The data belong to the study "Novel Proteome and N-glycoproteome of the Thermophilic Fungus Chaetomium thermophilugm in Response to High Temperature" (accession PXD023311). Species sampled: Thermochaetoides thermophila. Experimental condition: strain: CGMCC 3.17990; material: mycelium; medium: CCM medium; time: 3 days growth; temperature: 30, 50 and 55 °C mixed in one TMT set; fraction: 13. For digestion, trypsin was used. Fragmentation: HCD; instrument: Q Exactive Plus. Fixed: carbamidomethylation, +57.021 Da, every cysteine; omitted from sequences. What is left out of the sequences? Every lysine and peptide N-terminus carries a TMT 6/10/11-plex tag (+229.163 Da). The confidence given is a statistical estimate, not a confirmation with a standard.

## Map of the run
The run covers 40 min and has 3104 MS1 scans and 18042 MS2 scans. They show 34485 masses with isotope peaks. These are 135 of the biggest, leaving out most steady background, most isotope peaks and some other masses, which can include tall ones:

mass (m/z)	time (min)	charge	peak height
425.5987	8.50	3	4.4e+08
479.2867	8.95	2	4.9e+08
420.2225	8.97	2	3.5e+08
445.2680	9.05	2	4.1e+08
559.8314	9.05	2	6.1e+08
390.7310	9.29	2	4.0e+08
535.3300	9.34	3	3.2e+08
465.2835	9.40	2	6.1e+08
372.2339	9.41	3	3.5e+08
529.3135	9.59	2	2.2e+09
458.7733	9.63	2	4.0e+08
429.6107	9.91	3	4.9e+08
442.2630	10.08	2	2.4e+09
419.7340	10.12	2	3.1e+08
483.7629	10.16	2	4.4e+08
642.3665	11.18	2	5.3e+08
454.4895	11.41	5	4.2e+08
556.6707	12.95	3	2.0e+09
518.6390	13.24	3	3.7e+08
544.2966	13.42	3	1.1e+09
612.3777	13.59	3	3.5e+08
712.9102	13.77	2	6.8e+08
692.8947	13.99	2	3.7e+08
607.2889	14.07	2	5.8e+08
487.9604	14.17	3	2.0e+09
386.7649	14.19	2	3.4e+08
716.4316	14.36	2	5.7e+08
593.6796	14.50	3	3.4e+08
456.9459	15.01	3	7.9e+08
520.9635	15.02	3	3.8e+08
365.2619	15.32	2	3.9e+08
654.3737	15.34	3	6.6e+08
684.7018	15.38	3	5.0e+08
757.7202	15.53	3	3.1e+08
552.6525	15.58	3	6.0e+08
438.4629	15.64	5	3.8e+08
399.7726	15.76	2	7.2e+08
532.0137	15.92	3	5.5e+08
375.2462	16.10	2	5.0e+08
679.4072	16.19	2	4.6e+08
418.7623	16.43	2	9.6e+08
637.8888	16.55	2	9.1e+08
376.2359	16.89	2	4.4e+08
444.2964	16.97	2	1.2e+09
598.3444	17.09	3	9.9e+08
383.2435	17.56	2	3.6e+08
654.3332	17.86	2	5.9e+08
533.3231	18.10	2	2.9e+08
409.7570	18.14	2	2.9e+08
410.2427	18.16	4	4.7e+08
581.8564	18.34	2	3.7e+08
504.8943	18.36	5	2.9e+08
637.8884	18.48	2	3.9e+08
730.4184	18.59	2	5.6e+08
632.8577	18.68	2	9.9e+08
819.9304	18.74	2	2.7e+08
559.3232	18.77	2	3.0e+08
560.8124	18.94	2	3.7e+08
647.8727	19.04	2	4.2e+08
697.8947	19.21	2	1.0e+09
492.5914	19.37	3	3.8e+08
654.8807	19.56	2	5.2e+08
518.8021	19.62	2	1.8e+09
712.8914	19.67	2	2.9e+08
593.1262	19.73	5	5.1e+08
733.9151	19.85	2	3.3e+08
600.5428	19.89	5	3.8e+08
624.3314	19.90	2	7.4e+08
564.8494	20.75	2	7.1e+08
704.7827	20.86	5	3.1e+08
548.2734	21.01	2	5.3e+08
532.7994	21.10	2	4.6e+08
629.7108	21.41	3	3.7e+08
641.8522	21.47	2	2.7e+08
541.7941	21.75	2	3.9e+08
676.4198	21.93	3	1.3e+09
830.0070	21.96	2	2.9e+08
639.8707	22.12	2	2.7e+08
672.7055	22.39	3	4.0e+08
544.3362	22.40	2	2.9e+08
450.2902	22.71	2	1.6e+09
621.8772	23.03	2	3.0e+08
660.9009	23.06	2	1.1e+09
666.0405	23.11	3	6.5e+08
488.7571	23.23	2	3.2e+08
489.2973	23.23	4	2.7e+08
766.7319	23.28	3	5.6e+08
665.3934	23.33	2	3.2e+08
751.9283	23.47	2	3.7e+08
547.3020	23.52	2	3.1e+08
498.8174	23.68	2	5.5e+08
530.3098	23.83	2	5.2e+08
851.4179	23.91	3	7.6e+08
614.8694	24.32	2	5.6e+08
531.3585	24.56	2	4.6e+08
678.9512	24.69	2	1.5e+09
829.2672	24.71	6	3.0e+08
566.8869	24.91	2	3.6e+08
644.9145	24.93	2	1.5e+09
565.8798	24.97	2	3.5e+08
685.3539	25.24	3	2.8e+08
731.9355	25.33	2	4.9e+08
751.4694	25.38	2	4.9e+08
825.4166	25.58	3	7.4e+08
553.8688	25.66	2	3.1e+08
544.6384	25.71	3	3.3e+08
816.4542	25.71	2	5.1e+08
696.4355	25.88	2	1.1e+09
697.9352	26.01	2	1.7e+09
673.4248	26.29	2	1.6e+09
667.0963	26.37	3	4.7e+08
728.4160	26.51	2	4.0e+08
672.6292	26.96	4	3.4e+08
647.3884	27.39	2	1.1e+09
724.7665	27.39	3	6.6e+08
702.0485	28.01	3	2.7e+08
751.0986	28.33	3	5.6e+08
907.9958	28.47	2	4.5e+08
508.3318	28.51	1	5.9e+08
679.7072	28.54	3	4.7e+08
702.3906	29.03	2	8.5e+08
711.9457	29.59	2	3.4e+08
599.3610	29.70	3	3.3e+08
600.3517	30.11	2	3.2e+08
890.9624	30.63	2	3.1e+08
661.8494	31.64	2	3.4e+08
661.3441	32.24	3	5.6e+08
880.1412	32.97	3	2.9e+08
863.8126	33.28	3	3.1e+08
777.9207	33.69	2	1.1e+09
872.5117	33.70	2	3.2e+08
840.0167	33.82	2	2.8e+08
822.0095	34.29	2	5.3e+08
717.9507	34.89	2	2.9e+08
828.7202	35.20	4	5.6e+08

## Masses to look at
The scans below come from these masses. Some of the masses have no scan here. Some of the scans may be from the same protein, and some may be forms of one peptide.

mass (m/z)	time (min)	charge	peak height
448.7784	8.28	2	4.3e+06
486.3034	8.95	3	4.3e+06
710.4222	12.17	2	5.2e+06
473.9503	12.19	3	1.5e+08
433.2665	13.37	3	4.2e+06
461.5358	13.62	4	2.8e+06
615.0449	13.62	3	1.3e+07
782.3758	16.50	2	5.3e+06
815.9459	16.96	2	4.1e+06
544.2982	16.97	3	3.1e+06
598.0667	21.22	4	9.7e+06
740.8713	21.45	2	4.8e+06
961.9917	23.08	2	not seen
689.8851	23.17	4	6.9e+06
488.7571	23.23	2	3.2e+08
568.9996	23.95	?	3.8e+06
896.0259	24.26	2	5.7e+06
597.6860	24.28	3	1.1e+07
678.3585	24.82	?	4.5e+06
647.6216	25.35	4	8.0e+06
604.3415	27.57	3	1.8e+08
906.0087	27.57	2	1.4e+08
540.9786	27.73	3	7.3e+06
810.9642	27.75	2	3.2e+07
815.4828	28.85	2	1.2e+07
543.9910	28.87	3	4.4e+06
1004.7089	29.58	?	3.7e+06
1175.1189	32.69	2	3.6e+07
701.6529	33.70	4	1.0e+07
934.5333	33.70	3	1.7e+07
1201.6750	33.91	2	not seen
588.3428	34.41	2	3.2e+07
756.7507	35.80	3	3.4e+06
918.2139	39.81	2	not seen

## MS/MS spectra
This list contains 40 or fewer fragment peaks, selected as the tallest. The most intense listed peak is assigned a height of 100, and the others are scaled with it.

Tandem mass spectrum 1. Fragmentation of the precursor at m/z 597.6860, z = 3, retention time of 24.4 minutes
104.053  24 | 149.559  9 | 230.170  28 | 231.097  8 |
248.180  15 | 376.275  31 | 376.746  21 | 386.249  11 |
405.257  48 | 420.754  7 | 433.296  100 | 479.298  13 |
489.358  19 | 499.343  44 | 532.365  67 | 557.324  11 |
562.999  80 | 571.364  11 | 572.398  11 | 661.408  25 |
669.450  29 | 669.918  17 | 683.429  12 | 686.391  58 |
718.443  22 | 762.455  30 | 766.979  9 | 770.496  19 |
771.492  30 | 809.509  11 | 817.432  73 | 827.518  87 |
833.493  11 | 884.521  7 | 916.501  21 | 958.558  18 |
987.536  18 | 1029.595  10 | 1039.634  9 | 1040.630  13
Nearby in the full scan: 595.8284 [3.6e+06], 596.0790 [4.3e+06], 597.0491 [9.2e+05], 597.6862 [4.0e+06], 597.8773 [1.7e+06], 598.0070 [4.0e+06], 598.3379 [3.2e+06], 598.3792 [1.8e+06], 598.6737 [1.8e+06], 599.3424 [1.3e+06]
Fragment assignments: y1 = 376.275 | y2 = 433.296 | y3 = 532.365 | y4 = 661.408 | y5 = 762.455 | y6 = 833.493 | b3 = 499.343 | b5 = 669.450 | b6 = 770.496 | b7 = 827.518 | b8 = 958.558 | b9 = 1029.595 | b7-H2O = 809.509 | internal TE = 231.097 | immonium M = 104.053 | intact tag = 230.170
Top hit: GIVVATGMATEVGK (prob. 99%)
Source protein: P-type Na(+) transporter (CTHT_0030720, G0S451, Chaetomium thermophilum)

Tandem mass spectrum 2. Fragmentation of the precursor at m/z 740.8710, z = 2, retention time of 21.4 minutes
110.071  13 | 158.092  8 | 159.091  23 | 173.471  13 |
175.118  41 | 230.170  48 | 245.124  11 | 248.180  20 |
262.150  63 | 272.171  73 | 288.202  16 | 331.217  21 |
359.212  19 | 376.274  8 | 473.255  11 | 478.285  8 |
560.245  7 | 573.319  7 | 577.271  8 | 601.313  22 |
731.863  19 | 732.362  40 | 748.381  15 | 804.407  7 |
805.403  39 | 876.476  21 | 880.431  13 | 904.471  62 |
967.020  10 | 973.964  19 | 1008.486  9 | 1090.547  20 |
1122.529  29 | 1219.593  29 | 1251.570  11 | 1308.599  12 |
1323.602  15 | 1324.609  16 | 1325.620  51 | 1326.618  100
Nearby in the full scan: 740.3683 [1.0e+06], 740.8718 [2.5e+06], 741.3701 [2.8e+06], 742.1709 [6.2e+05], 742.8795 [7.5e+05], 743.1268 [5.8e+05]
Fragment assignments: y1 = 175.118 | y2 = 262.150 | y4 = 577.271 | y7 = 880.431 | y8 = 1008.486 | y9 = 1122.529 | b1 = 359.212 | b2 = 473.255 | b3 = 601.313 | b4 = 748.381 | b5 = 805.403 | b6 = 904.471 | b7 = 1090.547 | b8 = 1219.593 | y1-NH3 = 158.092 | y2-NH3 = 245.124 | y4-NH3 = 560.245 | a1 = 331.217 | a3 = 573.319 | a6 = 876.476 | p-H2O^2 = 731.863 | p-NH3^2 = 732.362 | immonium W = 159.091 | intact tag = 230.170
Top hit: ENQFGVWESR (prob. 99%)
Source protein: Uncharacterized protein (CTHT_0019920, G0S371, Chaetomium thermophilum)

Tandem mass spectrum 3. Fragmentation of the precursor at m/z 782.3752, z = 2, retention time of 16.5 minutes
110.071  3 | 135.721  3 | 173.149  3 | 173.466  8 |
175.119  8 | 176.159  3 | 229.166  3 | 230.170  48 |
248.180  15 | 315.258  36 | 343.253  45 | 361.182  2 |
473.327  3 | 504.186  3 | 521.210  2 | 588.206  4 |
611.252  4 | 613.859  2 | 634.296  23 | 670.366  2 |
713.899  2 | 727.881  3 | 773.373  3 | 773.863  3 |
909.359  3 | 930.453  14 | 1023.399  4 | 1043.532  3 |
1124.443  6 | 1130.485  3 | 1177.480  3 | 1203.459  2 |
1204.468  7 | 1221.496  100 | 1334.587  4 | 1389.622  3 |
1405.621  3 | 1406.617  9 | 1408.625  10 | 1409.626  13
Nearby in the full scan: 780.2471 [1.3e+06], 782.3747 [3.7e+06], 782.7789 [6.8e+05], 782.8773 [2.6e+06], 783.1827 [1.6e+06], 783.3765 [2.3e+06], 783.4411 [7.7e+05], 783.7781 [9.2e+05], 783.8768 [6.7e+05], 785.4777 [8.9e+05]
Fragment assignments: y1 = 175.119 | y3 = 361.182 | y4 = 521.210 | y5 = 634.296 | y7 = 909.359 | y8 = 1023.399 | y9 = 1124.443 | y10 = 1221.496 | y10^2 = 611.252 | b1 = 343.253 | b6 = 930.453 | b7 = 1043.532 | b10 = 1389.622 | y4-NH3 = 504.186 | y10-NH3 = 1204.468 | a1 = 315.258 | p-H2O^2 = 773.373 | p-NH3^2 = 773.863 | internal PTNCD = 588.206 | intact tag = 230.170
Top hit: IPTNCDLCGER (prob. 99%)
Source protein: Protein BZZ1 (CTHT_0052420, G0SDN6, Chaetomium thermophilum)

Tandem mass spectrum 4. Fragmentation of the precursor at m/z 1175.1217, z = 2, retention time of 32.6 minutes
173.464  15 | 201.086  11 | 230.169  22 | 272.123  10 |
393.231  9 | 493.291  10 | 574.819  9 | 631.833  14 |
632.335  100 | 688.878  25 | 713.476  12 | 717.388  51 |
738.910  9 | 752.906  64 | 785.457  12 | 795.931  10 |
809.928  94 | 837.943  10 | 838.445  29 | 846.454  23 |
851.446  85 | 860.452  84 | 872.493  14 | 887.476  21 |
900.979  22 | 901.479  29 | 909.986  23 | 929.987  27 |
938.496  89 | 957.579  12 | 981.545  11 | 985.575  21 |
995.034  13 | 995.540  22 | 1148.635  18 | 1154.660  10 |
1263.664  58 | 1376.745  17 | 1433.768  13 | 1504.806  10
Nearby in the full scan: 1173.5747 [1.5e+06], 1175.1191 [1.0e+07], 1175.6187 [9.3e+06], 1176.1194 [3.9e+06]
Fragment assignments: none
Top hit: none found

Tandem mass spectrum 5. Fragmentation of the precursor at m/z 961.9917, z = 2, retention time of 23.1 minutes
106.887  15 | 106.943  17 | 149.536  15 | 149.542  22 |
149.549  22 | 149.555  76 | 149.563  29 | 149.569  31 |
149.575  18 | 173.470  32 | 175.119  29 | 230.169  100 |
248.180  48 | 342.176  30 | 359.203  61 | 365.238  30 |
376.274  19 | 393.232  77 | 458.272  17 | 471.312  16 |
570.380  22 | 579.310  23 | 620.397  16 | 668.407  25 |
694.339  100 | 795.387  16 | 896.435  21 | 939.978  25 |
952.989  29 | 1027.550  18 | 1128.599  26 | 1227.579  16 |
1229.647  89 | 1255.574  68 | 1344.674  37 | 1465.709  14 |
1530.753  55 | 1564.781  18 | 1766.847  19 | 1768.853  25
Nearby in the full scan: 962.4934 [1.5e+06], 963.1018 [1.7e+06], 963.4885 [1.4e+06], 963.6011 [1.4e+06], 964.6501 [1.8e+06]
Fragment assignments: y1 = 175.119 | y3 = 359.203 | y4 = 458.272 | y6 = 668.407 | y10 = 1027.550 | y11 = 1128.599 | y12 = 1229.647 | y13 = 1344.674 | y14 = 1530.753 | b1 = 393.232 | b2 = 579.310 | b3 = 694.339 | b4 = 795.387 | b5 = 896.435 | b9 = 1255.574 | b11 = 1465.709 | b12 = 1564.781 | y3-NH3 = 342.176 | a1 = 365.238 | a9 = 1227.579 | p-H2O^2 = 952.989 | intact tag = 230.169
Top hit: YWDTTSTGNPIVPSR (prob. 99%)
Source protein: Thioredoxin domain-containing protein (CTHT_0038460, G0S8L0, Chaetomium thermophilum)

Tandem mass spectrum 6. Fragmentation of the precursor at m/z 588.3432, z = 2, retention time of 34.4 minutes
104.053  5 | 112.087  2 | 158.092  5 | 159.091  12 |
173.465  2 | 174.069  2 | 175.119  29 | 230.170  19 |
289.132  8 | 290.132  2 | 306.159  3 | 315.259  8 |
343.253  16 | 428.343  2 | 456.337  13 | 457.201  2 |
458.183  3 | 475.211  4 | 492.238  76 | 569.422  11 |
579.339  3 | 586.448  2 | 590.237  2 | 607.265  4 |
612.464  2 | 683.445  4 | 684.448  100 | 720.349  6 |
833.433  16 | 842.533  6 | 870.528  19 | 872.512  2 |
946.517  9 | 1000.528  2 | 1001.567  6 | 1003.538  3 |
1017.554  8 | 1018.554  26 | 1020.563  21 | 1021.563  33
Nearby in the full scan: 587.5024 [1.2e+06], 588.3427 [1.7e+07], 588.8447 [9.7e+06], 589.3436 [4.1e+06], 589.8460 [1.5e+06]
Fragment assignments: y1 = 175.119 | y2 = 306.159 | y3 = 492.238 | y4 = 607.265 | y5 = 720.349 | y6 = 833.433 | b1 = 343.253 | b2 = 456.337 | b3 = 569.422 | b4 = 684.448 | b5 = 870.528 | b6 = 1001.567 | y1-NH3 = 158.092 | y2-NH3 = 289.132 | y3-NH3 = 475.211 | y4-NH3 = 590.237 | a1 = 315.259 | a2 = 428.343 | a5 = 842.533 | p-H2O^2 = 579.339 | immonium M = 104.053 | immonium R-NH3 = 112.087 | immonium W = 159.091 | intact tag = 230.170
Top hit: LLLDWMR (prob. 99%)
Source protein: Thioredoxin domain-containing protein (CTHT_0038460, G0S8L0, Chaetomium thermophilum)

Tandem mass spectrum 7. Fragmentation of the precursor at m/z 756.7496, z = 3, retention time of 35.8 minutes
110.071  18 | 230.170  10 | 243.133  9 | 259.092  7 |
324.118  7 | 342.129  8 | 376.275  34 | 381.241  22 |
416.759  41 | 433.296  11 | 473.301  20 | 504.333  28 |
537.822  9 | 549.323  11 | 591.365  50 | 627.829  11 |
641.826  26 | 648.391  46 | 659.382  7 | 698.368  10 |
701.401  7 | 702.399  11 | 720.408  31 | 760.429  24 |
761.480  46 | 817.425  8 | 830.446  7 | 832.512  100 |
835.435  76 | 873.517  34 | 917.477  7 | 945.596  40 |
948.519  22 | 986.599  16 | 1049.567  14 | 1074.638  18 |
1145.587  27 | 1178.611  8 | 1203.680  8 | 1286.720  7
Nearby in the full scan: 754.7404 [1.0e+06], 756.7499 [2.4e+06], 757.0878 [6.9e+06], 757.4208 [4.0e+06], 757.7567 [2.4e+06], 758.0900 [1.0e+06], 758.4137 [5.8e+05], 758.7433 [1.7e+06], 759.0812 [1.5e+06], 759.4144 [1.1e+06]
Fragment assignments: y6 = 659.382 | y7 = 760.429 | y8 = 873.517 | y9 = 986.599 | b5 = 701.401 | b6 = 830.446 | b7 = 917.477 | b9 = 1145.587 | b10^2 = 641.826 | b11^2 = 698.368 | immonium H = 110.071 | intact tag = 230.170
Top hit: LSAAEESLDHLITLVSNAR (prob. 90%)
Source protein: GID complex catalytic subunit 2 (CTHT_0073600, G0SHW4, Chaetomium thermophilum)

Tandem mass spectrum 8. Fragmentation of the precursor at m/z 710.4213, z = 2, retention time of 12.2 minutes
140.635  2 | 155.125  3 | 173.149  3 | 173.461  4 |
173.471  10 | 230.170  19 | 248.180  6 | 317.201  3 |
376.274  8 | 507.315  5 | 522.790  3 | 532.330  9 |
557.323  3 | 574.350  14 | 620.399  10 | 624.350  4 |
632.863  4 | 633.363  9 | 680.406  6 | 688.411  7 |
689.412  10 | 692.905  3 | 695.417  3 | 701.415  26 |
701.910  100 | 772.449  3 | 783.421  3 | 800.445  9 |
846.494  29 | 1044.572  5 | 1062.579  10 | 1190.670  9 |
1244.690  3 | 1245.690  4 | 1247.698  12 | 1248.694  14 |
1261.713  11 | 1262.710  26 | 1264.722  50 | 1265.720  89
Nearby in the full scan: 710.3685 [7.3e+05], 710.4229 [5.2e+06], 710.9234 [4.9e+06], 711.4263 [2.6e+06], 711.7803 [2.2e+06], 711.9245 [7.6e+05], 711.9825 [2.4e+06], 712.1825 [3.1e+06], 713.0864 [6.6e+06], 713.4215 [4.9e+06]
Fragment assignments: y1 = 376.274 | y2 = 507.315 | y3 = 620.399 | y5 = 846.494 | b1 = 317.201 | b3 = 574.350 | b5 = 800.445 | b7 = 1044.572 | b7^2 = 522.790 | b3-NH3 = 557.323 | b5-NH3 = 783.421 | a5 = 772.449 | p-H2O^2 = 701.415 | p-NH3^2 = 701.910 | intact tag = 230.170
Top hit: STRPEIMK (prob. 98%)
Source protein: NAD(P)H-dependent D-xylose reductase-like protein (CTHT_0056950, G0SCE7, Chaetomium thermophilum)

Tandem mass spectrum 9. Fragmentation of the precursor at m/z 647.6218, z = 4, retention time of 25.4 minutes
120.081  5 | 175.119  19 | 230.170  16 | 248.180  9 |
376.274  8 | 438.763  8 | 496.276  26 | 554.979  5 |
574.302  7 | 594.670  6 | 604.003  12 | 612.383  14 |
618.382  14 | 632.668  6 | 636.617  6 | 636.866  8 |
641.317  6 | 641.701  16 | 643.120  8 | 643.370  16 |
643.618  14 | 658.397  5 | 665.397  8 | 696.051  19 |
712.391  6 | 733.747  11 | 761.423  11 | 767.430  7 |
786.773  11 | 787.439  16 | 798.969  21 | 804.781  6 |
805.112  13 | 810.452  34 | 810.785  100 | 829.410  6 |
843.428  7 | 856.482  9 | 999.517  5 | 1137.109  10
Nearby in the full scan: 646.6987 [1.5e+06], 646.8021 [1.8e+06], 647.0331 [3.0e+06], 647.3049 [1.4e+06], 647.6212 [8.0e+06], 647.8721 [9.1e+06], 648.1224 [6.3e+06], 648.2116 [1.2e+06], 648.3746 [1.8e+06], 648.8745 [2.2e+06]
Fragment assignments: y1 = 175.119 | y5 = 665.397 | y11^2 = 798.969 | y12^2 = 856.482 | b4^2 = 438.763 | b5^2 = 496.276 | b9^3 = 554.979 | b10^3 = 604.003 | b11^3 = 641.701 | b12^3 = 696.051 | b13^3 = 733.747 | b14^3 = 767.430 | p-H2O^4 = 643.120 | p-NH3^4 = 643.370 | immonium F = 120.081 | intact tag = 230.170 | p-NH3^4 iso1 = 643.618
Top hit: SSKDDAEKNFIYLTIR (prob. 99%)
Source protein: Putative Co-chaperone protein (CTHT_0005590, G0RY65, Chaetomium thermophilum)

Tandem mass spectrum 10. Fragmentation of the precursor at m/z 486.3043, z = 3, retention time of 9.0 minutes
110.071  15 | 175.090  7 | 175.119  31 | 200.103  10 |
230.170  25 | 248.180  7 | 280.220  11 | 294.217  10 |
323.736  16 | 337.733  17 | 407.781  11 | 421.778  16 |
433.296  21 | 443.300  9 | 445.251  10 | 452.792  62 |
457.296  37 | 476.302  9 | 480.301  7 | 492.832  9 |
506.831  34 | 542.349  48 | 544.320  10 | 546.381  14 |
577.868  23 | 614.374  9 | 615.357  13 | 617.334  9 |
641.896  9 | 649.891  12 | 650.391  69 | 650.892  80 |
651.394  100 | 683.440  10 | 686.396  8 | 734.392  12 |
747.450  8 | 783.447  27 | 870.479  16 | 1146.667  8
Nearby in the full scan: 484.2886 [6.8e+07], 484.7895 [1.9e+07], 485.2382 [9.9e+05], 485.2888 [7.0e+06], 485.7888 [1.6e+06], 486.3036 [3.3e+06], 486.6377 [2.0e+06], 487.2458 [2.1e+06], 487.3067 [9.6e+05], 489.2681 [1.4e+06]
Fragment assignments: y1 = 175.119 | y4 = 445.251 | y5 = 544.320 | y6 = 615.357 | y7 = 686.396 | y8 = 783.447 | y9 = 870.479 | b1^2 = 294.217 | b2^2 = 337.733 | b4^2 = 421.778 | b5^2 = 457.296 | b6^2 = 506.831 | b7^2 = 542.349 | b8^2 = 577.868 | b9^2 = 641.896 | p-H2O^3 = 480.301 | intact tag = 230.170
Top hit: KSPAAVAAQR (prob. 99%)
Source protein: Putative oxysterol-binding protein (CTHT_0014900, G0S1U9, Chaetomium thermophilum)

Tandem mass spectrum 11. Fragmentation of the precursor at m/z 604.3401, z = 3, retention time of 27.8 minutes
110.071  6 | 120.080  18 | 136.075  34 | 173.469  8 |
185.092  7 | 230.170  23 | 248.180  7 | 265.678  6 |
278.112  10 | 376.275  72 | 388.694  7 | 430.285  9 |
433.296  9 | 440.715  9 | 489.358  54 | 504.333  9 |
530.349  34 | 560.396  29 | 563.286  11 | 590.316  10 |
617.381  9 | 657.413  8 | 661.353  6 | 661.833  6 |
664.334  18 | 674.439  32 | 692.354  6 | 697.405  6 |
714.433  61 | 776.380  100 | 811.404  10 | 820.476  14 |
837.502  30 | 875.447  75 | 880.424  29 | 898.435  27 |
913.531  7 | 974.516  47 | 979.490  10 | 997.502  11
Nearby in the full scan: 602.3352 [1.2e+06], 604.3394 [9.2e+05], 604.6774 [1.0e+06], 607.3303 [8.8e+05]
Fragment assignments: y1 = 376.275 | y2 = 489.358 | y3 = 560.396 | y4 = 674.439 | y5 = 837.502 | b2 = 430.285 | b3 = 590.316 | b4 = 661.353 | b5 = 776.380 | b6 = 875.447 | b7 = 974.516 | y4-NH3 = 657.413 | y5-NH3 = 820.476 | internal YN = 278.112 | immonium Y = 136.075 | intact tag = 230.170
Top hit: SICADVVYNAIK (prob. 99%)
Source protein: NAD(P)H-dependent D-xylose reductase-like protein (CTHT_0056950, G0SCE7, Chaetomium thermophilum)

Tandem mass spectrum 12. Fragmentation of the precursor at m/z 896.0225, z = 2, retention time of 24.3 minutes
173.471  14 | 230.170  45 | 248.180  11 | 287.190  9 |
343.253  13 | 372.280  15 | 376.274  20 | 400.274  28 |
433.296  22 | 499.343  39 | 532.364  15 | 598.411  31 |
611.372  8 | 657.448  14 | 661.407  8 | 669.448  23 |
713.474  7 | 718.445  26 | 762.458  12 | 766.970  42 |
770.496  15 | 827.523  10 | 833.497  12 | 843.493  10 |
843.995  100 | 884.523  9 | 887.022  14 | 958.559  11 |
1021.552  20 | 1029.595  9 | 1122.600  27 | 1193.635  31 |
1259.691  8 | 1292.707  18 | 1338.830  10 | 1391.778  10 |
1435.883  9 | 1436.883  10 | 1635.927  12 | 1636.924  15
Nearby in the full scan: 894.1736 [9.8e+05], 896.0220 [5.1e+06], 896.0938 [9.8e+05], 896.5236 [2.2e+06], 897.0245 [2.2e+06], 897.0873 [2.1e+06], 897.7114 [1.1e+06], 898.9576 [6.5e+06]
Same neutral mass as scan 1, in a different charge state and at about the same time. The peaks in common include that scan's b8, b9, y1, y2, y3, y4, y5 and y6.
Fragment assignments: y1 = 376.274 | y2 = 433.296 | y3 = 532.364 | y4 = 661.407 | y5 = 762.458 | y6 = 833.497 | y8 = 1021.552 | y9 = 1122.600 | y10 = 1193.635 | y11 = 1292.707 | y12 = 1391.778 | b1 = 287.190 | b2 = 400.274 | b3 = 499.343 | b4 = 598.411 | b5 = 669.448 | b6 = 770.496 | b7 = 827.523 | b8 = 958.559 | b9 = 1029.595 | b11 = 1259.691 | a2 = 372.280 | p-H2O^2 = 887.022 | intact tag = 230.170
Top hit: GIVVATGMATEVGK (prob. 99%)
Source protein: P-type Na(+) transporter (CTHT_0030720, G0S451, Chaetomium thermophilum)

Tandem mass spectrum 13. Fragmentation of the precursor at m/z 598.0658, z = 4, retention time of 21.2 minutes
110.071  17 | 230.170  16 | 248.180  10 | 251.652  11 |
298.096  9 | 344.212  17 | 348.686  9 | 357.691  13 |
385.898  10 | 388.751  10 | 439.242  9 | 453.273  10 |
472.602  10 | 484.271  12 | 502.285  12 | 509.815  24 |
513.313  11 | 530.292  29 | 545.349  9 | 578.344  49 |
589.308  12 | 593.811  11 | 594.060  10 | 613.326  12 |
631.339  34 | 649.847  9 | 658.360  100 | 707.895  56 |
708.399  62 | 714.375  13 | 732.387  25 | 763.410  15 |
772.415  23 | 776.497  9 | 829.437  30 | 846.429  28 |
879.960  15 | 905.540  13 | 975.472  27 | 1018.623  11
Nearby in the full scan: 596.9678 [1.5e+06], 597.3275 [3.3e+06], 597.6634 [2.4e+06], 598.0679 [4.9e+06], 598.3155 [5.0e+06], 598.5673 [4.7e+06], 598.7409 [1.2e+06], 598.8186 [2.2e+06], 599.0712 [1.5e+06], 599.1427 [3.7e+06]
Fragment assignments: y4 = 776.497 | y4^2 = 388.751 | y5 = 905.540 | y5^2 = 453.273 | y6 = 1018.623 | y6^2 = 509.815 | y7^2 = 578.344 | y7^3 = 385.898 | y8^2 = 658.360 | y8^3 = 439.242 | y9^2 = 707.895 | y10^2 = 772.415 | y11^2 = 829.437 | y12^2 = 879.960 | b1 = 344.212 | b2 = 530.292 | b3 = 631.339 | b4 = 732.387 | b5 = 846.429 | b6 = 975.472 | y8-NH3^2 = 649.847 | y10-H2O^2 = 763.410 | b3-H2O = 613.326 | b4-H2O = 714.375 | p-NH3^4 = 593.811 | internal CH = 298.096 | immonium H = 110.071 | intact tag = 230.170 | p-NH3^4 iso1 = 594.060 | y9^2 iso1 = 708.399
Top hit: NWTTNEVCHLEFKPR (prob. 99%)
Source protein: Putative oxysterol-binding protein (CTHT_0014900, G0S1U9, Chaetomium thermophilum)

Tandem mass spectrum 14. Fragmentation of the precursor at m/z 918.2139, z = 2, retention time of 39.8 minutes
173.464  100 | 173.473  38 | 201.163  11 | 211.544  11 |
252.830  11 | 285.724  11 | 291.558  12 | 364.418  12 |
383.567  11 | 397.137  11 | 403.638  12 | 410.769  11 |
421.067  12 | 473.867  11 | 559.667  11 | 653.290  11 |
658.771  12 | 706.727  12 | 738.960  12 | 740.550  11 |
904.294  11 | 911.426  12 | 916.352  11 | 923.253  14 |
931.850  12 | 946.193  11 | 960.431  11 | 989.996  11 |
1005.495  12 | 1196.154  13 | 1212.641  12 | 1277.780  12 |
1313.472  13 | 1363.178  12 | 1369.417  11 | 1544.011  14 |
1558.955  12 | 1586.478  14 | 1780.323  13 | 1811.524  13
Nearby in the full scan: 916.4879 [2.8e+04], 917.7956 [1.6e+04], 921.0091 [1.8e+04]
Fragment assignments: none
Top hit: unidentified

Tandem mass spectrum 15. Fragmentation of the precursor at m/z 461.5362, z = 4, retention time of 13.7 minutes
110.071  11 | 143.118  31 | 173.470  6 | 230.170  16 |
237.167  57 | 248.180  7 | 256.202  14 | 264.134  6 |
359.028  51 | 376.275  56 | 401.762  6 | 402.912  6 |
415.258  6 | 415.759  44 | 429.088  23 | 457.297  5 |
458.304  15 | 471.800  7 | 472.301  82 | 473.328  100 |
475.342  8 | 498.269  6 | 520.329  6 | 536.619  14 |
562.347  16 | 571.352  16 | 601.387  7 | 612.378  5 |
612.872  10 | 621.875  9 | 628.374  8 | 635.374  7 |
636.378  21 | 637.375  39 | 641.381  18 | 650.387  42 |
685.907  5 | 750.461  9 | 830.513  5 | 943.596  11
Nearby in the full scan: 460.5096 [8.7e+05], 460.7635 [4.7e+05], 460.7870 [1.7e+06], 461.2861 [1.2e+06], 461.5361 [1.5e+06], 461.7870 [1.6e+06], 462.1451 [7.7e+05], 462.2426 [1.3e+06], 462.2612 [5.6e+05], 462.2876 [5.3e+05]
Fragment assignments: y1 = 376.275 | y2 = 473.328 | y2^2 = 237.167 | y4 = 601.387 | b3 = 830.513 | b3^2 = 415.759 | b4 = 943.596 | b4^2 = 472.301 | b6^2 = 571.352 | b7^2 = 621.875 | b8^2 = 650.387 | b9^2 = 685.907 | b6-H2O^2 = 562.347 | b7-H2O^2 = 612.872 | b8-H2O^2 = 641.381 | intact tag = 230.170
Top hit: KNELPTTGAPK (prob. 99%)
Source protein: Thioredoxin domain-containing protein (CTHT_0038460, G0S8L0, Chaetomium thermophilum)

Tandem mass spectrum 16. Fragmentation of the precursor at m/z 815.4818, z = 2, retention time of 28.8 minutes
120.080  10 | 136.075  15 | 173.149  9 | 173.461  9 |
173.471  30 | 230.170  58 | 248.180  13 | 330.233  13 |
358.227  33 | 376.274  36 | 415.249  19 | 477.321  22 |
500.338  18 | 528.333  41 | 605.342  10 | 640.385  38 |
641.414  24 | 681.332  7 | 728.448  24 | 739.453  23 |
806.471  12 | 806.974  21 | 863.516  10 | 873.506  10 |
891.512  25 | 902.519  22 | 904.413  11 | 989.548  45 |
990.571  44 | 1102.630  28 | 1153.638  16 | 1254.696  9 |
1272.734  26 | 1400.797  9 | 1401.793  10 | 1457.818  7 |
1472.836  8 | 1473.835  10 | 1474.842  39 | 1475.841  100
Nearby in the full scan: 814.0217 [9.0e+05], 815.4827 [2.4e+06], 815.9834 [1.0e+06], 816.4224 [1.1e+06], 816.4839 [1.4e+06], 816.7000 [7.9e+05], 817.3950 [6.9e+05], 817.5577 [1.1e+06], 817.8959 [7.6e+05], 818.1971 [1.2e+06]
Fragment assignments: y1 = 376.274 | y2 = 477.321 | y3 = 640.385 | y4 = 739.453 | y5 = 902.519 | y6 = 989.548 | y7 = 1102.630 | y9 = 1272.734 | b1 = 358.227 | b2 = 415.249 | b3 = 528.333 | b4 = 641.414 | b5 = 728.448 | b6 = 891.512 | b7 = 990.571 | b8 = 1153.638 | b9 = 1254.696 | b6-H2O = 873.506 | a1 = 330.233 | a3 = 500.338 | a6 = 863.516 | p-H2O^2 = 806.471 | p-NH3^2 = 806.974 | immonium Y = 136.075 | intact tag = 230.170
Top hit: QGLLSYVYTK (prob. 99%)
Source protein: aldehyde dehydrogenase (NAD(+)) (CTHT_0001500, G0RZ29, Chaetomium thermophilum)

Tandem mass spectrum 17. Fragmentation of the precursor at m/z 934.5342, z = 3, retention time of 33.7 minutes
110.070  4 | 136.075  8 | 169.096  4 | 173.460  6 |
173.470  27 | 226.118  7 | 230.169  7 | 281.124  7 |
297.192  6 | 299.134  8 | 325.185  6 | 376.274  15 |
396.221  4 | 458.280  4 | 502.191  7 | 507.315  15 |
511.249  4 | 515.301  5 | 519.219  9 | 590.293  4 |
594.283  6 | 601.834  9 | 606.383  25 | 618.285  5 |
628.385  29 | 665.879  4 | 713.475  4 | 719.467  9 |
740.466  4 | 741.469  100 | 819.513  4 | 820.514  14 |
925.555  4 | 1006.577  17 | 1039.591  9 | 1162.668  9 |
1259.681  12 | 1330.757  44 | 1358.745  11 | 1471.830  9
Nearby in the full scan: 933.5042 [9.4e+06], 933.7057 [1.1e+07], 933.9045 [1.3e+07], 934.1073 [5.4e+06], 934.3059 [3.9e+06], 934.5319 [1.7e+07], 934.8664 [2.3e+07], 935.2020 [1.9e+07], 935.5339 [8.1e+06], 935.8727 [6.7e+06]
Fragment assignments: y1 = 376.274 | y2 = 507.315 | y3 = 606.383 | y4 = 719.467 | y5 = 820.514 | y7 = 1006.577 | y9 = 1162.668 | y11 = 1330.757 | y11^2 = 665.879 | b2 = 458.280 | b3 = 515.301 | b4 = 628.385 | b5 = 741.469 | b7 = 925.555 | b8 = 1039.591 | b10 = 1259.681 | b11 = 1358.745 | b12 = 1471.830 | a5 = 713.475 | internal PA = 169.096 | internal PAG = 226.118 | internal PSN-H2O = 281.124 | internal PSN = 299.134 | internal PAGV = 325.185 | internal PAGVA = 396.221 | internal PAGVAD = 511.249 | internal PSNYG = 519.219 | internal PSNYGV = 618.285 | immonium Y = 136.075 | intact tag = 230.169
Top hit: EVGIIPSNYGVLPAGVADTIVMK (prob. 99%)
Source protein: P-type Na(+) transporter (CTHT_0030720, G0S451, Chaetomium thermophilum)

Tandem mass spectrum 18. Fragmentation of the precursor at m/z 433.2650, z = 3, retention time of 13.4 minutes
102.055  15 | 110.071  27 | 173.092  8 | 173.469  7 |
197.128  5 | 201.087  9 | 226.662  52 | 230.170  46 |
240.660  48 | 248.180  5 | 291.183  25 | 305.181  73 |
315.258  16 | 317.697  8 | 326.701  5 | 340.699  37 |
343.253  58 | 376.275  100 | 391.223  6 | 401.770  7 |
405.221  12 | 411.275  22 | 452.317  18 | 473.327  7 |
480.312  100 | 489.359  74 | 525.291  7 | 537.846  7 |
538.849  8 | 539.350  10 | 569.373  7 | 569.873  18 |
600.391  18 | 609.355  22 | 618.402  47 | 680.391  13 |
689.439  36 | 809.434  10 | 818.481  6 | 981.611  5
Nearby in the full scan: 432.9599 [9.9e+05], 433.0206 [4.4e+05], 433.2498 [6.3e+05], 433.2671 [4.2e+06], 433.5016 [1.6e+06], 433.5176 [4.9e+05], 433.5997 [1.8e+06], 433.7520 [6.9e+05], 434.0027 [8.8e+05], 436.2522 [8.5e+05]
Fragment assignments: y1 = 376.275 | y2 = 489.359 | y3 = 618.402 | y4 = 689.439 | y5 = 818.481 | b1 = 343.253 | b2 = 480.312 | b2^2 = 240.660 | b3 = 609.355 | b3^2 = 305.181 | b4 = 680.391 | b4^2 = 340.699 | b5 = 809.434 | b5^2 = 405.221 | y3-H2O = 600.391 | a1 = 315.258 | a2 = 452.317 | internal EA-CO = 173.092 | internal EA = 201.087 | immonium E = 102.055 | immonium H = 110.071 | intact tag = 230.170
Top hit: LHEAELK (prob. 99%)
Source protein: Putative oxysterol-binding protein (CTHT_0014900, G0S1U9, Chaetomium thermophilum)

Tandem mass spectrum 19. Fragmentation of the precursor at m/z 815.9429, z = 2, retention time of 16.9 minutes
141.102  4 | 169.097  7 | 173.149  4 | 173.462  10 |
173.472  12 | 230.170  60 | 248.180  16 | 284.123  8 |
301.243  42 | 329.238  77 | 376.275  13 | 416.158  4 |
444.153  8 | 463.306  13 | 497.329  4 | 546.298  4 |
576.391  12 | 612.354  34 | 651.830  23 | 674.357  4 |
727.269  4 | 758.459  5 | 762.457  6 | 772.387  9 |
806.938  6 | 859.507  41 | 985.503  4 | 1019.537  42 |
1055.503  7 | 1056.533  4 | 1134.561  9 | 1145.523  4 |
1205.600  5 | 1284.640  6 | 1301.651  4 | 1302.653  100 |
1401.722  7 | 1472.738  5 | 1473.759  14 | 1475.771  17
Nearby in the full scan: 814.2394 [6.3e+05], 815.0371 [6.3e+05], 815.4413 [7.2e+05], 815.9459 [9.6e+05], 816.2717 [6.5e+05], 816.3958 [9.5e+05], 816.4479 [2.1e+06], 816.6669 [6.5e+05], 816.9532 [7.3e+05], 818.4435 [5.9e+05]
Fragment assignments: y1 = 376.275 | y2 = 463.306 | y3 = 576.391 | y5 = 762.457 | y6 = 859.507 | y7 = 1019.537 | y8 = 1134.561 | y9 = 1205.600 | y10 = 1302.653 | y10^2 = 651.830 | b1 = 329.238 | b3 = 497.329 | b4 = 612.354 | b5 = 772.387 | b8 = 1055.503 | y10-H2O = 1284.640 | a1 = 301.243 | p-H2O^2 = 806.938 | internal PA-CO = 141.102 | internal PA = 169.097 | internal PAD = 284.123 | internal PADC = 444.153 | intact tag = 230.170
Top hit: VPADCPGELSK (prob. 99%)
Source protein: Protein BZZ1 (CTHT_0052420, G0SDN6, Chaetomium thermophilum)

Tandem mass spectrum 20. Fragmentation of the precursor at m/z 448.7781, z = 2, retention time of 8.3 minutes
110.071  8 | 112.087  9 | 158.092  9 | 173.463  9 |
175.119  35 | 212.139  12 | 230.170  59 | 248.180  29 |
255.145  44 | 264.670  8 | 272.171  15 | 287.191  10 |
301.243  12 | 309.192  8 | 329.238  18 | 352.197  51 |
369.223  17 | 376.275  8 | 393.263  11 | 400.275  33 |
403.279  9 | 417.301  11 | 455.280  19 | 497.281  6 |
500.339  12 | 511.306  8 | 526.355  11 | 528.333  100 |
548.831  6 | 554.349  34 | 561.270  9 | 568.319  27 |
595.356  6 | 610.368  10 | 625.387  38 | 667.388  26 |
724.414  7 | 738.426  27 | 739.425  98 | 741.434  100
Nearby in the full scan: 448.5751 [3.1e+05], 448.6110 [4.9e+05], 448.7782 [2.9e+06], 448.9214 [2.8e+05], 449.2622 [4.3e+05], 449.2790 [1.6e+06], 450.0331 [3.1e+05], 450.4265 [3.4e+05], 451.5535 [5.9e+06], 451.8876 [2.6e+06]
Fragment assignments: y1 = 175.119 | y2 = 272.171 | y6 = 610.368 | b1 = 287.191 | b3 = 455.280 | b4 = 554.349 | b5 = 625.387 | y1-NH3 = 158.092 | y2-NH3 = 255.145 | a4 = 526.355 | immonium R-NH3 = 112.087 | intact tag = 230.170
Top hit: GPAVAPR (prob. 99%)
Source protein: Protein BZZ1 (CTHT_0052420, G0SDN6, Chaetomium thermophilum)

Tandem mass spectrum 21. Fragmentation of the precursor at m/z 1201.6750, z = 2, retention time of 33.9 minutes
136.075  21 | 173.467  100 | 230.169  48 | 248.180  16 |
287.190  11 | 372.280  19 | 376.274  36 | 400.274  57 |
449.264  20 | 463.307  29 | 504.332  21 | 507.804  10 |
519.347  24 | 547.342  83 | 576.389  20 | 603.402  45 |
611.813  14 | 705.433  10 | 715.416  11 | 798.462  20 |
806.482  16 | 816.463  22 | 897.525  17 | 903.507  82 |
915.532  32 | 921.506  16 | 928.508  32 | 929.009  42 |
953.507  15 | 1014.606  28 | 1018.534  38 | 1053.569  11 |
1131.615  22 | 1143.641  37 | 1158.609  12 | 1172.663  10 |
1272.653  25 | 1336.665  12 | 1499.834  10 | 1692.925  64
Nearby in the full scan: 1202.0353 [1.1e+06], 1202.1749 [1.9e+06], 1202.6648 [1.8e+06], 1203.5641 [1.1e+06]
Fragment assignments: y1 = 376.274 | y3 = 504.332 | y4 = 603.402 | y8 = 903.507 | y9 = 1018.534 | y10 = 1131.615 | y17^2 = 928.508 | b1 = 287.190 | b2 = 400.274 | b3 = 547.342 | b6 = 798.462 | b9 = 1172.663 | b12 = 1499.834 | a2 = 372.280 | a3 = 519.347 | intact tag = 230.169 | y17^2 iso1 = 929.009
Top hit: GIFPPGVFQVLN(deam)GGADVGAK (prob. 99%)
Source protein: aldehyde dehydrogenase (NAD(+)) (CTHT_0001500, G0RZ29, Chaetomium thermophilum)

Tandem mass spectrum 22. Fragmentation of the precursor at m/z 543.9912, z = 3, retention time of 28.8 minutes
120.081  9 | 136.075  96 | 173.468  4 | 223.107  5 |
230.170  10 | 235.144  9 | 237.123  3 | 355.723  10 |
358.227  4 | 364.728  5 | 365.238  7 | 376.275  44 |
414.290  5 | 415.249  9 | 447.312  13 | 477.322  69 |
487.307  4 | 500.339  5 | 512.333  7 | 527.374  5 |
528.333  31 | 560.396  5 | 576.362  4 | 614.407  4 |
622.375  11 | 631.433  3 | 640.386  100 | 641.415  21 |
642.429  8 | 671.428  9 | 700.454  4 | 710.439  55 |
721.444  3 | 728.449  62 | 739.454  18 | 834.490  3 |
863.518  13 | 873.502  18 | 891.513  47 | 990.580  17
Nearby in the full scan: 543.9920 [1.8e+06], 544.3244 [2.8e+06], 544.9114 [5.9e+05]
The same neutral mass as scan 16, at another charge and at about the same time. Shared peaks include that scan's b4, b5, b6, b7, y1, y2, y3 and y4.
Fragment assignments: y1 = 376.275 | y2 = 477.322 | y3 = 640.386 | y4 = 739.454 | b1 = 358.227 | b2 = 415.249 | b3 = 528.333 | b4 = 641.415 | b5 = 728.449 | b6 = 891.513 | b7 = 990.580 | y3-H2O = 622.375 | y4-H2O = 721.444 | b5-H2O = 710.439 | b6-H2O = 873.502 | a3 = 500.339 | a5 = 700.454 | a6 = 863.518 | immonium Y = 136.075 | intact tag = 230.170
Top hit: QGLLSYVYTK (prob. 99%)
Source protein: aldehyde dehydrogenase (NAD(+)) (CTHT_0001500, G0RZ29, Chaetomium thermophilum)

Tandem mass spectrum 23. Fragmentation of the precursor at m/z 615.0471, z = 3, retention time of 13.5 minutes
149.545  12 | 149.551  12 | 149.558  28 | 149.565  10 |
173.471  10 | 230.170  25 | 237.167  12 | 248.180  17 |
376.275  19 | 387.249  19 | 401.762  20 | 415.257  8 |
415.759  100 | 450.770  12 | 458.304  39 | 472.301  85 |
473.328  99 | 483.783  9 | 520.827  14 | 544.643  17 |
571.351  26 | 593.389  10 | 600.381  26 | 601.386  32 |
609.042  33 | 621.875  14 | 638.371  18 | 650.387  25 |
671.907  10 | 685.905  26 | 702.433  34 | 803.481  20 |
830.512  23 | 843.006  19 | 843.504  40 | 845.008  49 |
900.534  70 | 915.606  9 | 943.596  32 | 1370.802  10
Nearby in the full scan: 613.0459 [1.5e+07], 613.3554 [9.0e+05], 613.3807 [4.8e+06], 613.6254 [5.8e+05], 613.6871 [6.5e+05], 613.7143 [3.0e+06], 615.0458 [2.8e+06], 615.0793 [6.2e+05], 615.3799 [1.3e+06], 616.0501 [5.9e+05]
The same neutral mass as scan 15, at another charge and at about the same time. Recurring here: that scan's b6^2, b7^2, b8^2, b9^2, y1, y2, y2^2 and y4.
Fragment assignments: y1 = 376.275 | y2 = 473.328 | y2^2 = 237.167 | y4 = 601.386 | y5 = 702.433 | y6 = 803.481 | y7 = 900.534 | y7^2 = 450.770 | b3 = 830.512 | b3^2 = 415.759 | b4 = 943.596 | b4^2 = 472.301 | b5^2 = 520.827 | b6^2 = 571.351 | b7^2 = 621.875 | b8^2 = 650.387 | b9 = 1370.802 | b9^2 = 685.905 | a4 = 915.606 | p-H2O^3 = 609.042 | intact tag = 230.170
Top hit: KNELPTTGAPK (prob. 99%)
Source protein: Thioredoxin domain-containing protein (CTHT_0038460, G0S8L0, Chaetomium thermophilum)

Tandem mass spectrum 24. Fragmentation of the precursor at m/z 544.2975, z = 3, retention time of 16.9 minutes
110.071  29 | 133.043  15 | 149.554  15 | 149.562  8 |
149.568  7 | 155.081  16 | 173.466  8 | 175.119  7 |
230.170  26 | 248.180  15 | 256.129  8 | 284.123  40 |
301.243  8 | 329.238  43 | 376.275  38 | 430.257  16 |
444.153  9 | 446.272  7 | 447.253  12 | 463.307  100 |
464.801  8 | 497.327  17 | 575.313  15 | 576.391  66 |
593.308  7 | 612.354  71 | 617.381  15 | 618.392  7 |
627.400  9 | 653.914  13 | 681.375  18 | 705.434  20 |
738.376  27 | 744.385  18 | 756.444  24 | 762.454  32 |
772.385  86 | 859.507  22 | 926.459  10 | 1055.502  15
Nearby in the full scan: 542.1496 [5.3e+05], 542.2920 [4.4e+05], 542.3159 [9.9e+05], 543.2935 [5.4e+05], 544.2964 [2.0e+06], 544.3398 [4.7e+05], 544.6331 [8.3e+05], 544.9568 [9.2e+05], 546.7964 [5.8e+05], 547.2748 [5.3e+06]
The same neutral mass as scan 19, at another charge and at about the same time. The peaks in common include scan 19's b4, b5, b8, y1, y2, y3, y5 and y6.
Fragment assignments: y1 = 376.275 | y2 = 463.307 | y3 = 576.391 | y4 = 705.434 | y5 = 762.454 | y6 = 859.507 | y6^2 = 430.257 | b1 = 329.238 | b3 = 497.327 | b4 = 612.354 | b5 = 772.385 | b7 = 926.459 | b8 = 1055.502 | a1 = 301.243 | a5 = 744.385 | internal PG = 155.081 | internal PAD = 284.123 | internal PADC = 444.153 | immonium C(cam) = 133.043 | intact tag = 230.170
Top hit: VPADCPGELSK (prob. 99%)
Source protein: Protein BZZ1 (CTHT_0052420, G0SDN6, Chaetomium thermophilum)

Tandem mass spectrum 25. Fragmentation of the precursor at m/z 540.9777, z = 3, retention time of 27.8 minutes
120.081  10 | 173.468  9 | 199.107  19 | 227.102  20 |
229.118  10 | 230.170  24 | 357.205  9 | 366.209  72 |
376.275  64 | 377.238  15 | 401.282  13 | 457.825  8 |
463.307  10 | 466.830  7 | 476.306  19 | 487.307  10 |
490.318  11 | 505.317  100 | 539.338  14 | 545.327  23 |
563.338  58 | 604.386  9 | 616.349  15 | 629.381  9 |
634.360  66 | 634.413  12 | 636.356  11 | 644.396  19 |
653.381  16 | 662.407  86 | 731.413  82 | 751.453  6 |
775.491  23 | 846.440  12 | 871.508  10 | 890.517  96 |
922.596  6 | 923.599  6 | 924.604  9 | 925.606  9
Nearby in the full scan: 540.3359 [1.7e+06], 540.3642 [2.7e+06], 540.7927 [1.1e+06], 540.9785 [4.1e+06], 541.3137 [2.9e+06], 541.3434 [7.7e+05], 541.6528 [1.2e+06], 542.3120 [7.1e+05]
Fragment assignments: y1 = 376.275 | y2 = 505.317 | y3 = 634.360 | y4 = 731.413 | y4^2 = 366.209 | y5 = 846.440 | b1 = 377.238 | b2 = 476.306 | b3 = 563.338 | b4 = 662.407 | b5 = 775.491 | b6 = 890.517 | y2-H2O = 487.307 | y3-H2O = 616.349 | y4-H2O^2 = 357.205 | b3-H2O = 545.327 | b4-H2O = 644.396 | a4 = 634.413 | internal PE-CO = 199.107 | internal PE = 227.102 | internal LD = 229.118 | immonium F = 120.081 | intact tag = 230.170
Top hit: FVSVLDPEEK (prob. 99%)
Source protein: Putative autophagy protein (CTHT_0002060, G0RZ84, Chaetomium thermophilum)

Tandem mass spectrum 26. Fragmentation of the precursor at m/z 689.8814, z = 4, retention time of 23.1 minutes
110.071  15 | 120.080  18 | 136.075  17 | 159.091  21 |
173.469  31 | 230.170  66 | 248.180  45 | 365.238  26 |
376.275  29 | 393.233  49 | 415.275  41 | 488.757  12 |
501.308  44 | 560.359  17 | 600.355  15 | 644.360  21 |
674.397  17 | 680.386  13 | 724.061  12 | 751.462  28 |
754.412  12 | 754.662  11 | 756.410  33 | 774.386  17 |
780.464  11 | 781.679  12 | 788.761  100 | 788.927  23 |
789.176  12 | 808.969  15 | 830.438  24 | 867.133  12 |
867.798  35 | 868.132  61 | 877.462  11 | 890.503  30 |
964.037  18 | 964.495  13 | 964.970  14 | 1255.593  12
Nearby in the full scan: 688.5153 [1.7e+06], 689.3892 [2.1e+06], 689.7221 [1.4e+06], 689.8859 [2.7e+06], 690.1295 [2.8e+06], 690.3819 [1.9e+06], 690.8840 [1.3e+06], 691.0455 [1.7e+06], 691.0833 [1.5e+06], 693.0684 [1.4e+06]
Fragment assignments: y1 = 376.275 | y3 = 560.359 | y5^2 = 415.275 | y9^2 = 751.462 | y9^3 = 501.308 | y10^2 = 808.969 | y11^2 = 890.503 | y12^2 = 964.037 | y14^3 = 724.061 | y15^3 = 756.410 | y16^3 = 788.761 | b1 = 393.233 | b4 = 644.360 | b5 = 830.438 | b8 = 1255.593 | a1 = 365.238 | immonium F = 120.080 | immonium Y = 136.075 | immonium W = 159.091 | intact tag = 230.170
Top hit: YPPGWFYDGEKEIRPSK (prob. 99%)
Source protein: NAD(P)H-dependent D-xylose reductase-like protein (CTHT_0056950, G0SCE7, Chaetomium thermophilum)

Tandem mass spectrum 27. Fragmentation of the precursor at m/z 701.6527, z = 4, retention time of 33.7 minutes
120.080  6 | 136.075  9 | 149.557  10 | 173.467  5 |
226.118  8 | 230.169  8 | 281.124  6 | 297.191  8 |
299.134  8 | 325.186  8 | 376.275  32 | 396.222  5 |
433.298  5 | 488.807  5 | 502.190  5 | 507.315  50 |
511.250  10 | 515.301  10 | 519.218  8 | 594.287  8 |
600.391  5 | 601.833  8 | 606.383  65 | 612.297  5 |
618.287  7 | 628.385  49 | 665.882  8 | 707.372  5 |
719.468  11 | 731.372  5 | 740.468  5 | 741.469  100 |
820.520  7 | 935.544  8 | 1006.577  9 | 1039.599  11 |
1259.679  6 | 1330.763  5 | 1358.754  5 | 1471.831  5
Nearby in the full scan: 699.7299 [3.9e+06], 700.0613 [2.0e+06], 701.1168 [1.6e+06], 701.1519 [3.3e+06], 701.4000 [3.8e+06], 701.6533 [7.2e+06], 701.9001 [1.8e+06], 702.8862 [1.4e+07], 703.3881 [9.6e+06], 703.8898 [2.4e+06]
Fragment assignments: y1 = 376.275 | y2 = 507.315 | y3 = 606.383 | y4 = 719.468 | y5 = 820.520 | y6 = 935.544 | y7 = 1006.577 | y11 = 1330.763 | y11^2 = 665.882 | b3 = 515.301 | b4 = 628.385 | b5 = 741.469 | b8 = 1039.599 | b10 = 1259.679 | b11 = 1358.754 | b12 = 1471.831 | a4 = 600.391 | internal PAG = 226.118 | internal PSN-H2O = 281.124 | internal PSN = 299.134 | internal PAGV = 325.186 | internal PAGVA = 396.222 | internal PAGVAD = 511.250 | internal PSNYG = 519.218 | internal PSNYGV = 618.287 | immonium Y = 136.075 | intact tag = 230.169
Top hit: EVGIIPSNYGVLPAGVADTIVMK via the M+2 peak (prob. 99%)
Source protein: P-type Na(+) transporter (CTHT_0030720, G0S451, Chaetomium thermophilum)

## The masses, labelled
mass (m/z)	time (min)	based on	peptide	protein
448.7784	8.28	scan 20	GPAVAPR	Protein BZZ1 (G0SDN6)
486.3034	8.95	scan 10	KSPAAVAAQR	Putative oxysterol-binding protein (G0S1U9)
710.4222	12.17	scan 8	STRPEIMK	NAD(P)H-dependent D-xylose reductase-like protein (G0SCE7)
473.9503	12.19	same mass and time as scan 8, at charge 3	STRPEIMK	NAD(P)H-dependent D-xylose reductase-like protein (G0SCE7)
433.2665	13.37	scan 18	LHEAELK	Putative oxysterol-binding protein (G0S1U9)
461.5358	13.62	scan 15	KNELPTTGAPK	Thioredoxin domain-containing protein (G0S8L0)
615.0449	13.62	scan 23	KNELPTTGAPK	Thioredoxin domain-containing protein (G0S8L0)
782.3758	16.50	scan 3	IPTNCDLCGER	Protein BZZ1 (G0SDN6)
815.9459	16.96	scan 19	VPADCPGELSK	Protein BZZ1 (G0SDN6)
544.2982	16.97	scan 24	VPADCPGELSK	Protein BZZ1 (G0SDN6)
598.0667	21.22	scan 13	NWTTNEVCHLEFKPR	Putative oxysterol-binding protein (G0S1U9)
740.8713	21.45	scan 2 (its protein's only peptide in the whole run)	ENQFGVWESR	Uncharacterized protein (G0S371) (rests on one peptide)
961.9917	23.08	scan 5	YWDTTSTGNPIVPSR	Thioredoxin domain-containing protein (G0S8L0)
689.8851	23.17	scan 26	YPPGWFYDGEKEIRPSK	NAD(P)H-dependent D-xylose reductase-like protein (G0SCE7)
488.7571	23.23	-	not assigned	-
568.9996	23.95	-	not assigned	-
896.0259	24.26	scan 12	GIVVATGMATEVGK	P-type Na(+) transporter (G0S451)
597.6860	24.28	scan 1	GIVVATGMATEVGK	P-type Na(+) transporter (G0S451)
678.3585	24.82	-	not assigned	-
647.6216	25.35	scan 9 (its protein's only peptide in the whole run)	SSKDDAEKNFIYLTIR	Putative Co-chaperone protein (G0RY65) (rests on one peptide)
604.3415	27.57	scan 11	SICADVVYNAIK	NAD(P)H-dependent D-xylose reductase-like protein (G0SCE7)
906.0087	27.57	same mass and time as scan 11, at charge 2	SICADVVYNAIK	NAD(P)H-dependent D-xylose reductase-like protein (G0SCE7)
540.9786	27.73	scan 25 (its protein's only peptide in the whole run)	FVSVLDPEEK	Putative autophagy protein (G0RZ84) (rests on one peptide)
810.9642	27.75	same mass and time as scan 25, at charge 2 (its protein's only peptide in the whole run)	FVSVLDPEEK	Putative autophagy protein (G0RZ84) (rests on one peptide)
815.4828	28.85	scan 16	QGLLSYVYTK	aldehyde dehydrogenase (NAD(+)) (G0RZ29)
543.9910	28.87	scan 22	QGLLSYVYTK	aldehyde dehydrogenase (NAD(+)) (G0RZ29)
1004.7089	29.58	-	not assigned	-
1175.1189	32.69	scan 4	not assigned	-
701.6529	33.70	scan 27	EVGIIPSNYGVLPAGVADTIVMK via the M+2 peak	P-type Na(+) transporter (G0S451)
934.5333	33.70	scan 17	EVGIIPSNYGVLPAGVADTIVMK	P-type Na(+) transporter (G0S451)
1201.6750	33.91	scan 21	GIFPPGVFQVLN(deam)GGADVGAK	aldehyde dehydrogenase (NAD(+)) (G0RZ29)
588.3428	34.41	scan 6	LLLDWMR	Thioredoxin domain-containing protein (G0S8L0)
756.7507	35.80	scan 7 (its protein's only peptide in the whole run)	LSAAEESLDHLITLVSNAR	GID complex catalytic subunit 2 (G0SHW4) (rests on one peptide)
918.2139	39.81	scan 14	not assigned	-

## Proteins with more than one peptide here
- Scans 1, 12, 17 and 27: 2 peptides of P-type Na(+) transporter (CTHT_0030720, G0S451, Chaetomium thermophilum). These scans cover residues 223-236 and 710-732 of its 1158 residues.
- Scans 3, 19, 20 and 24: 3 peptides of Protein BZZ1 (CTHT_0052420, G0SDN6, Chaetomium thermophilum). These scans cover residues 415-425, 451-461 and 670-676 of its 740 residues.
- Scans 5, 6, 15 and 23: 3 peptides of Thioredoxin domain-containing protein (CTHT_0038460, G0S8L0, Chaetomium thermophilum). These scans cover residues 212-222, 492-498 and 641-655 of its 750 residues.
- Scans 8, 11 and 26: 3 peptides of NAD(P)H-dependent D-xylose reductase-like protein (CTHT_0056950, G0SCE7, Chaetomium thermophilum). These scans cover residues 29-40, 128-144 and 275-282 of its 325 residues.
- Scans 10, 13 and 18: 3 peptides of Putative oxysterol-binding protein (CTHT_0014900, G0S1U9, Chaetomium thermophilum). These scans cover residues 348-357, 698-704 and 1033-1047 of its 1244 residues.
- Scans 16, 21 and 22: 2 peptides of aldehyde dehydrogenase (NAD(+)) (CTHT_0001500, G0RZ29, Chaetomium thermophilum). These scans cover residues 187-206 and 459-468 of its 474 residues.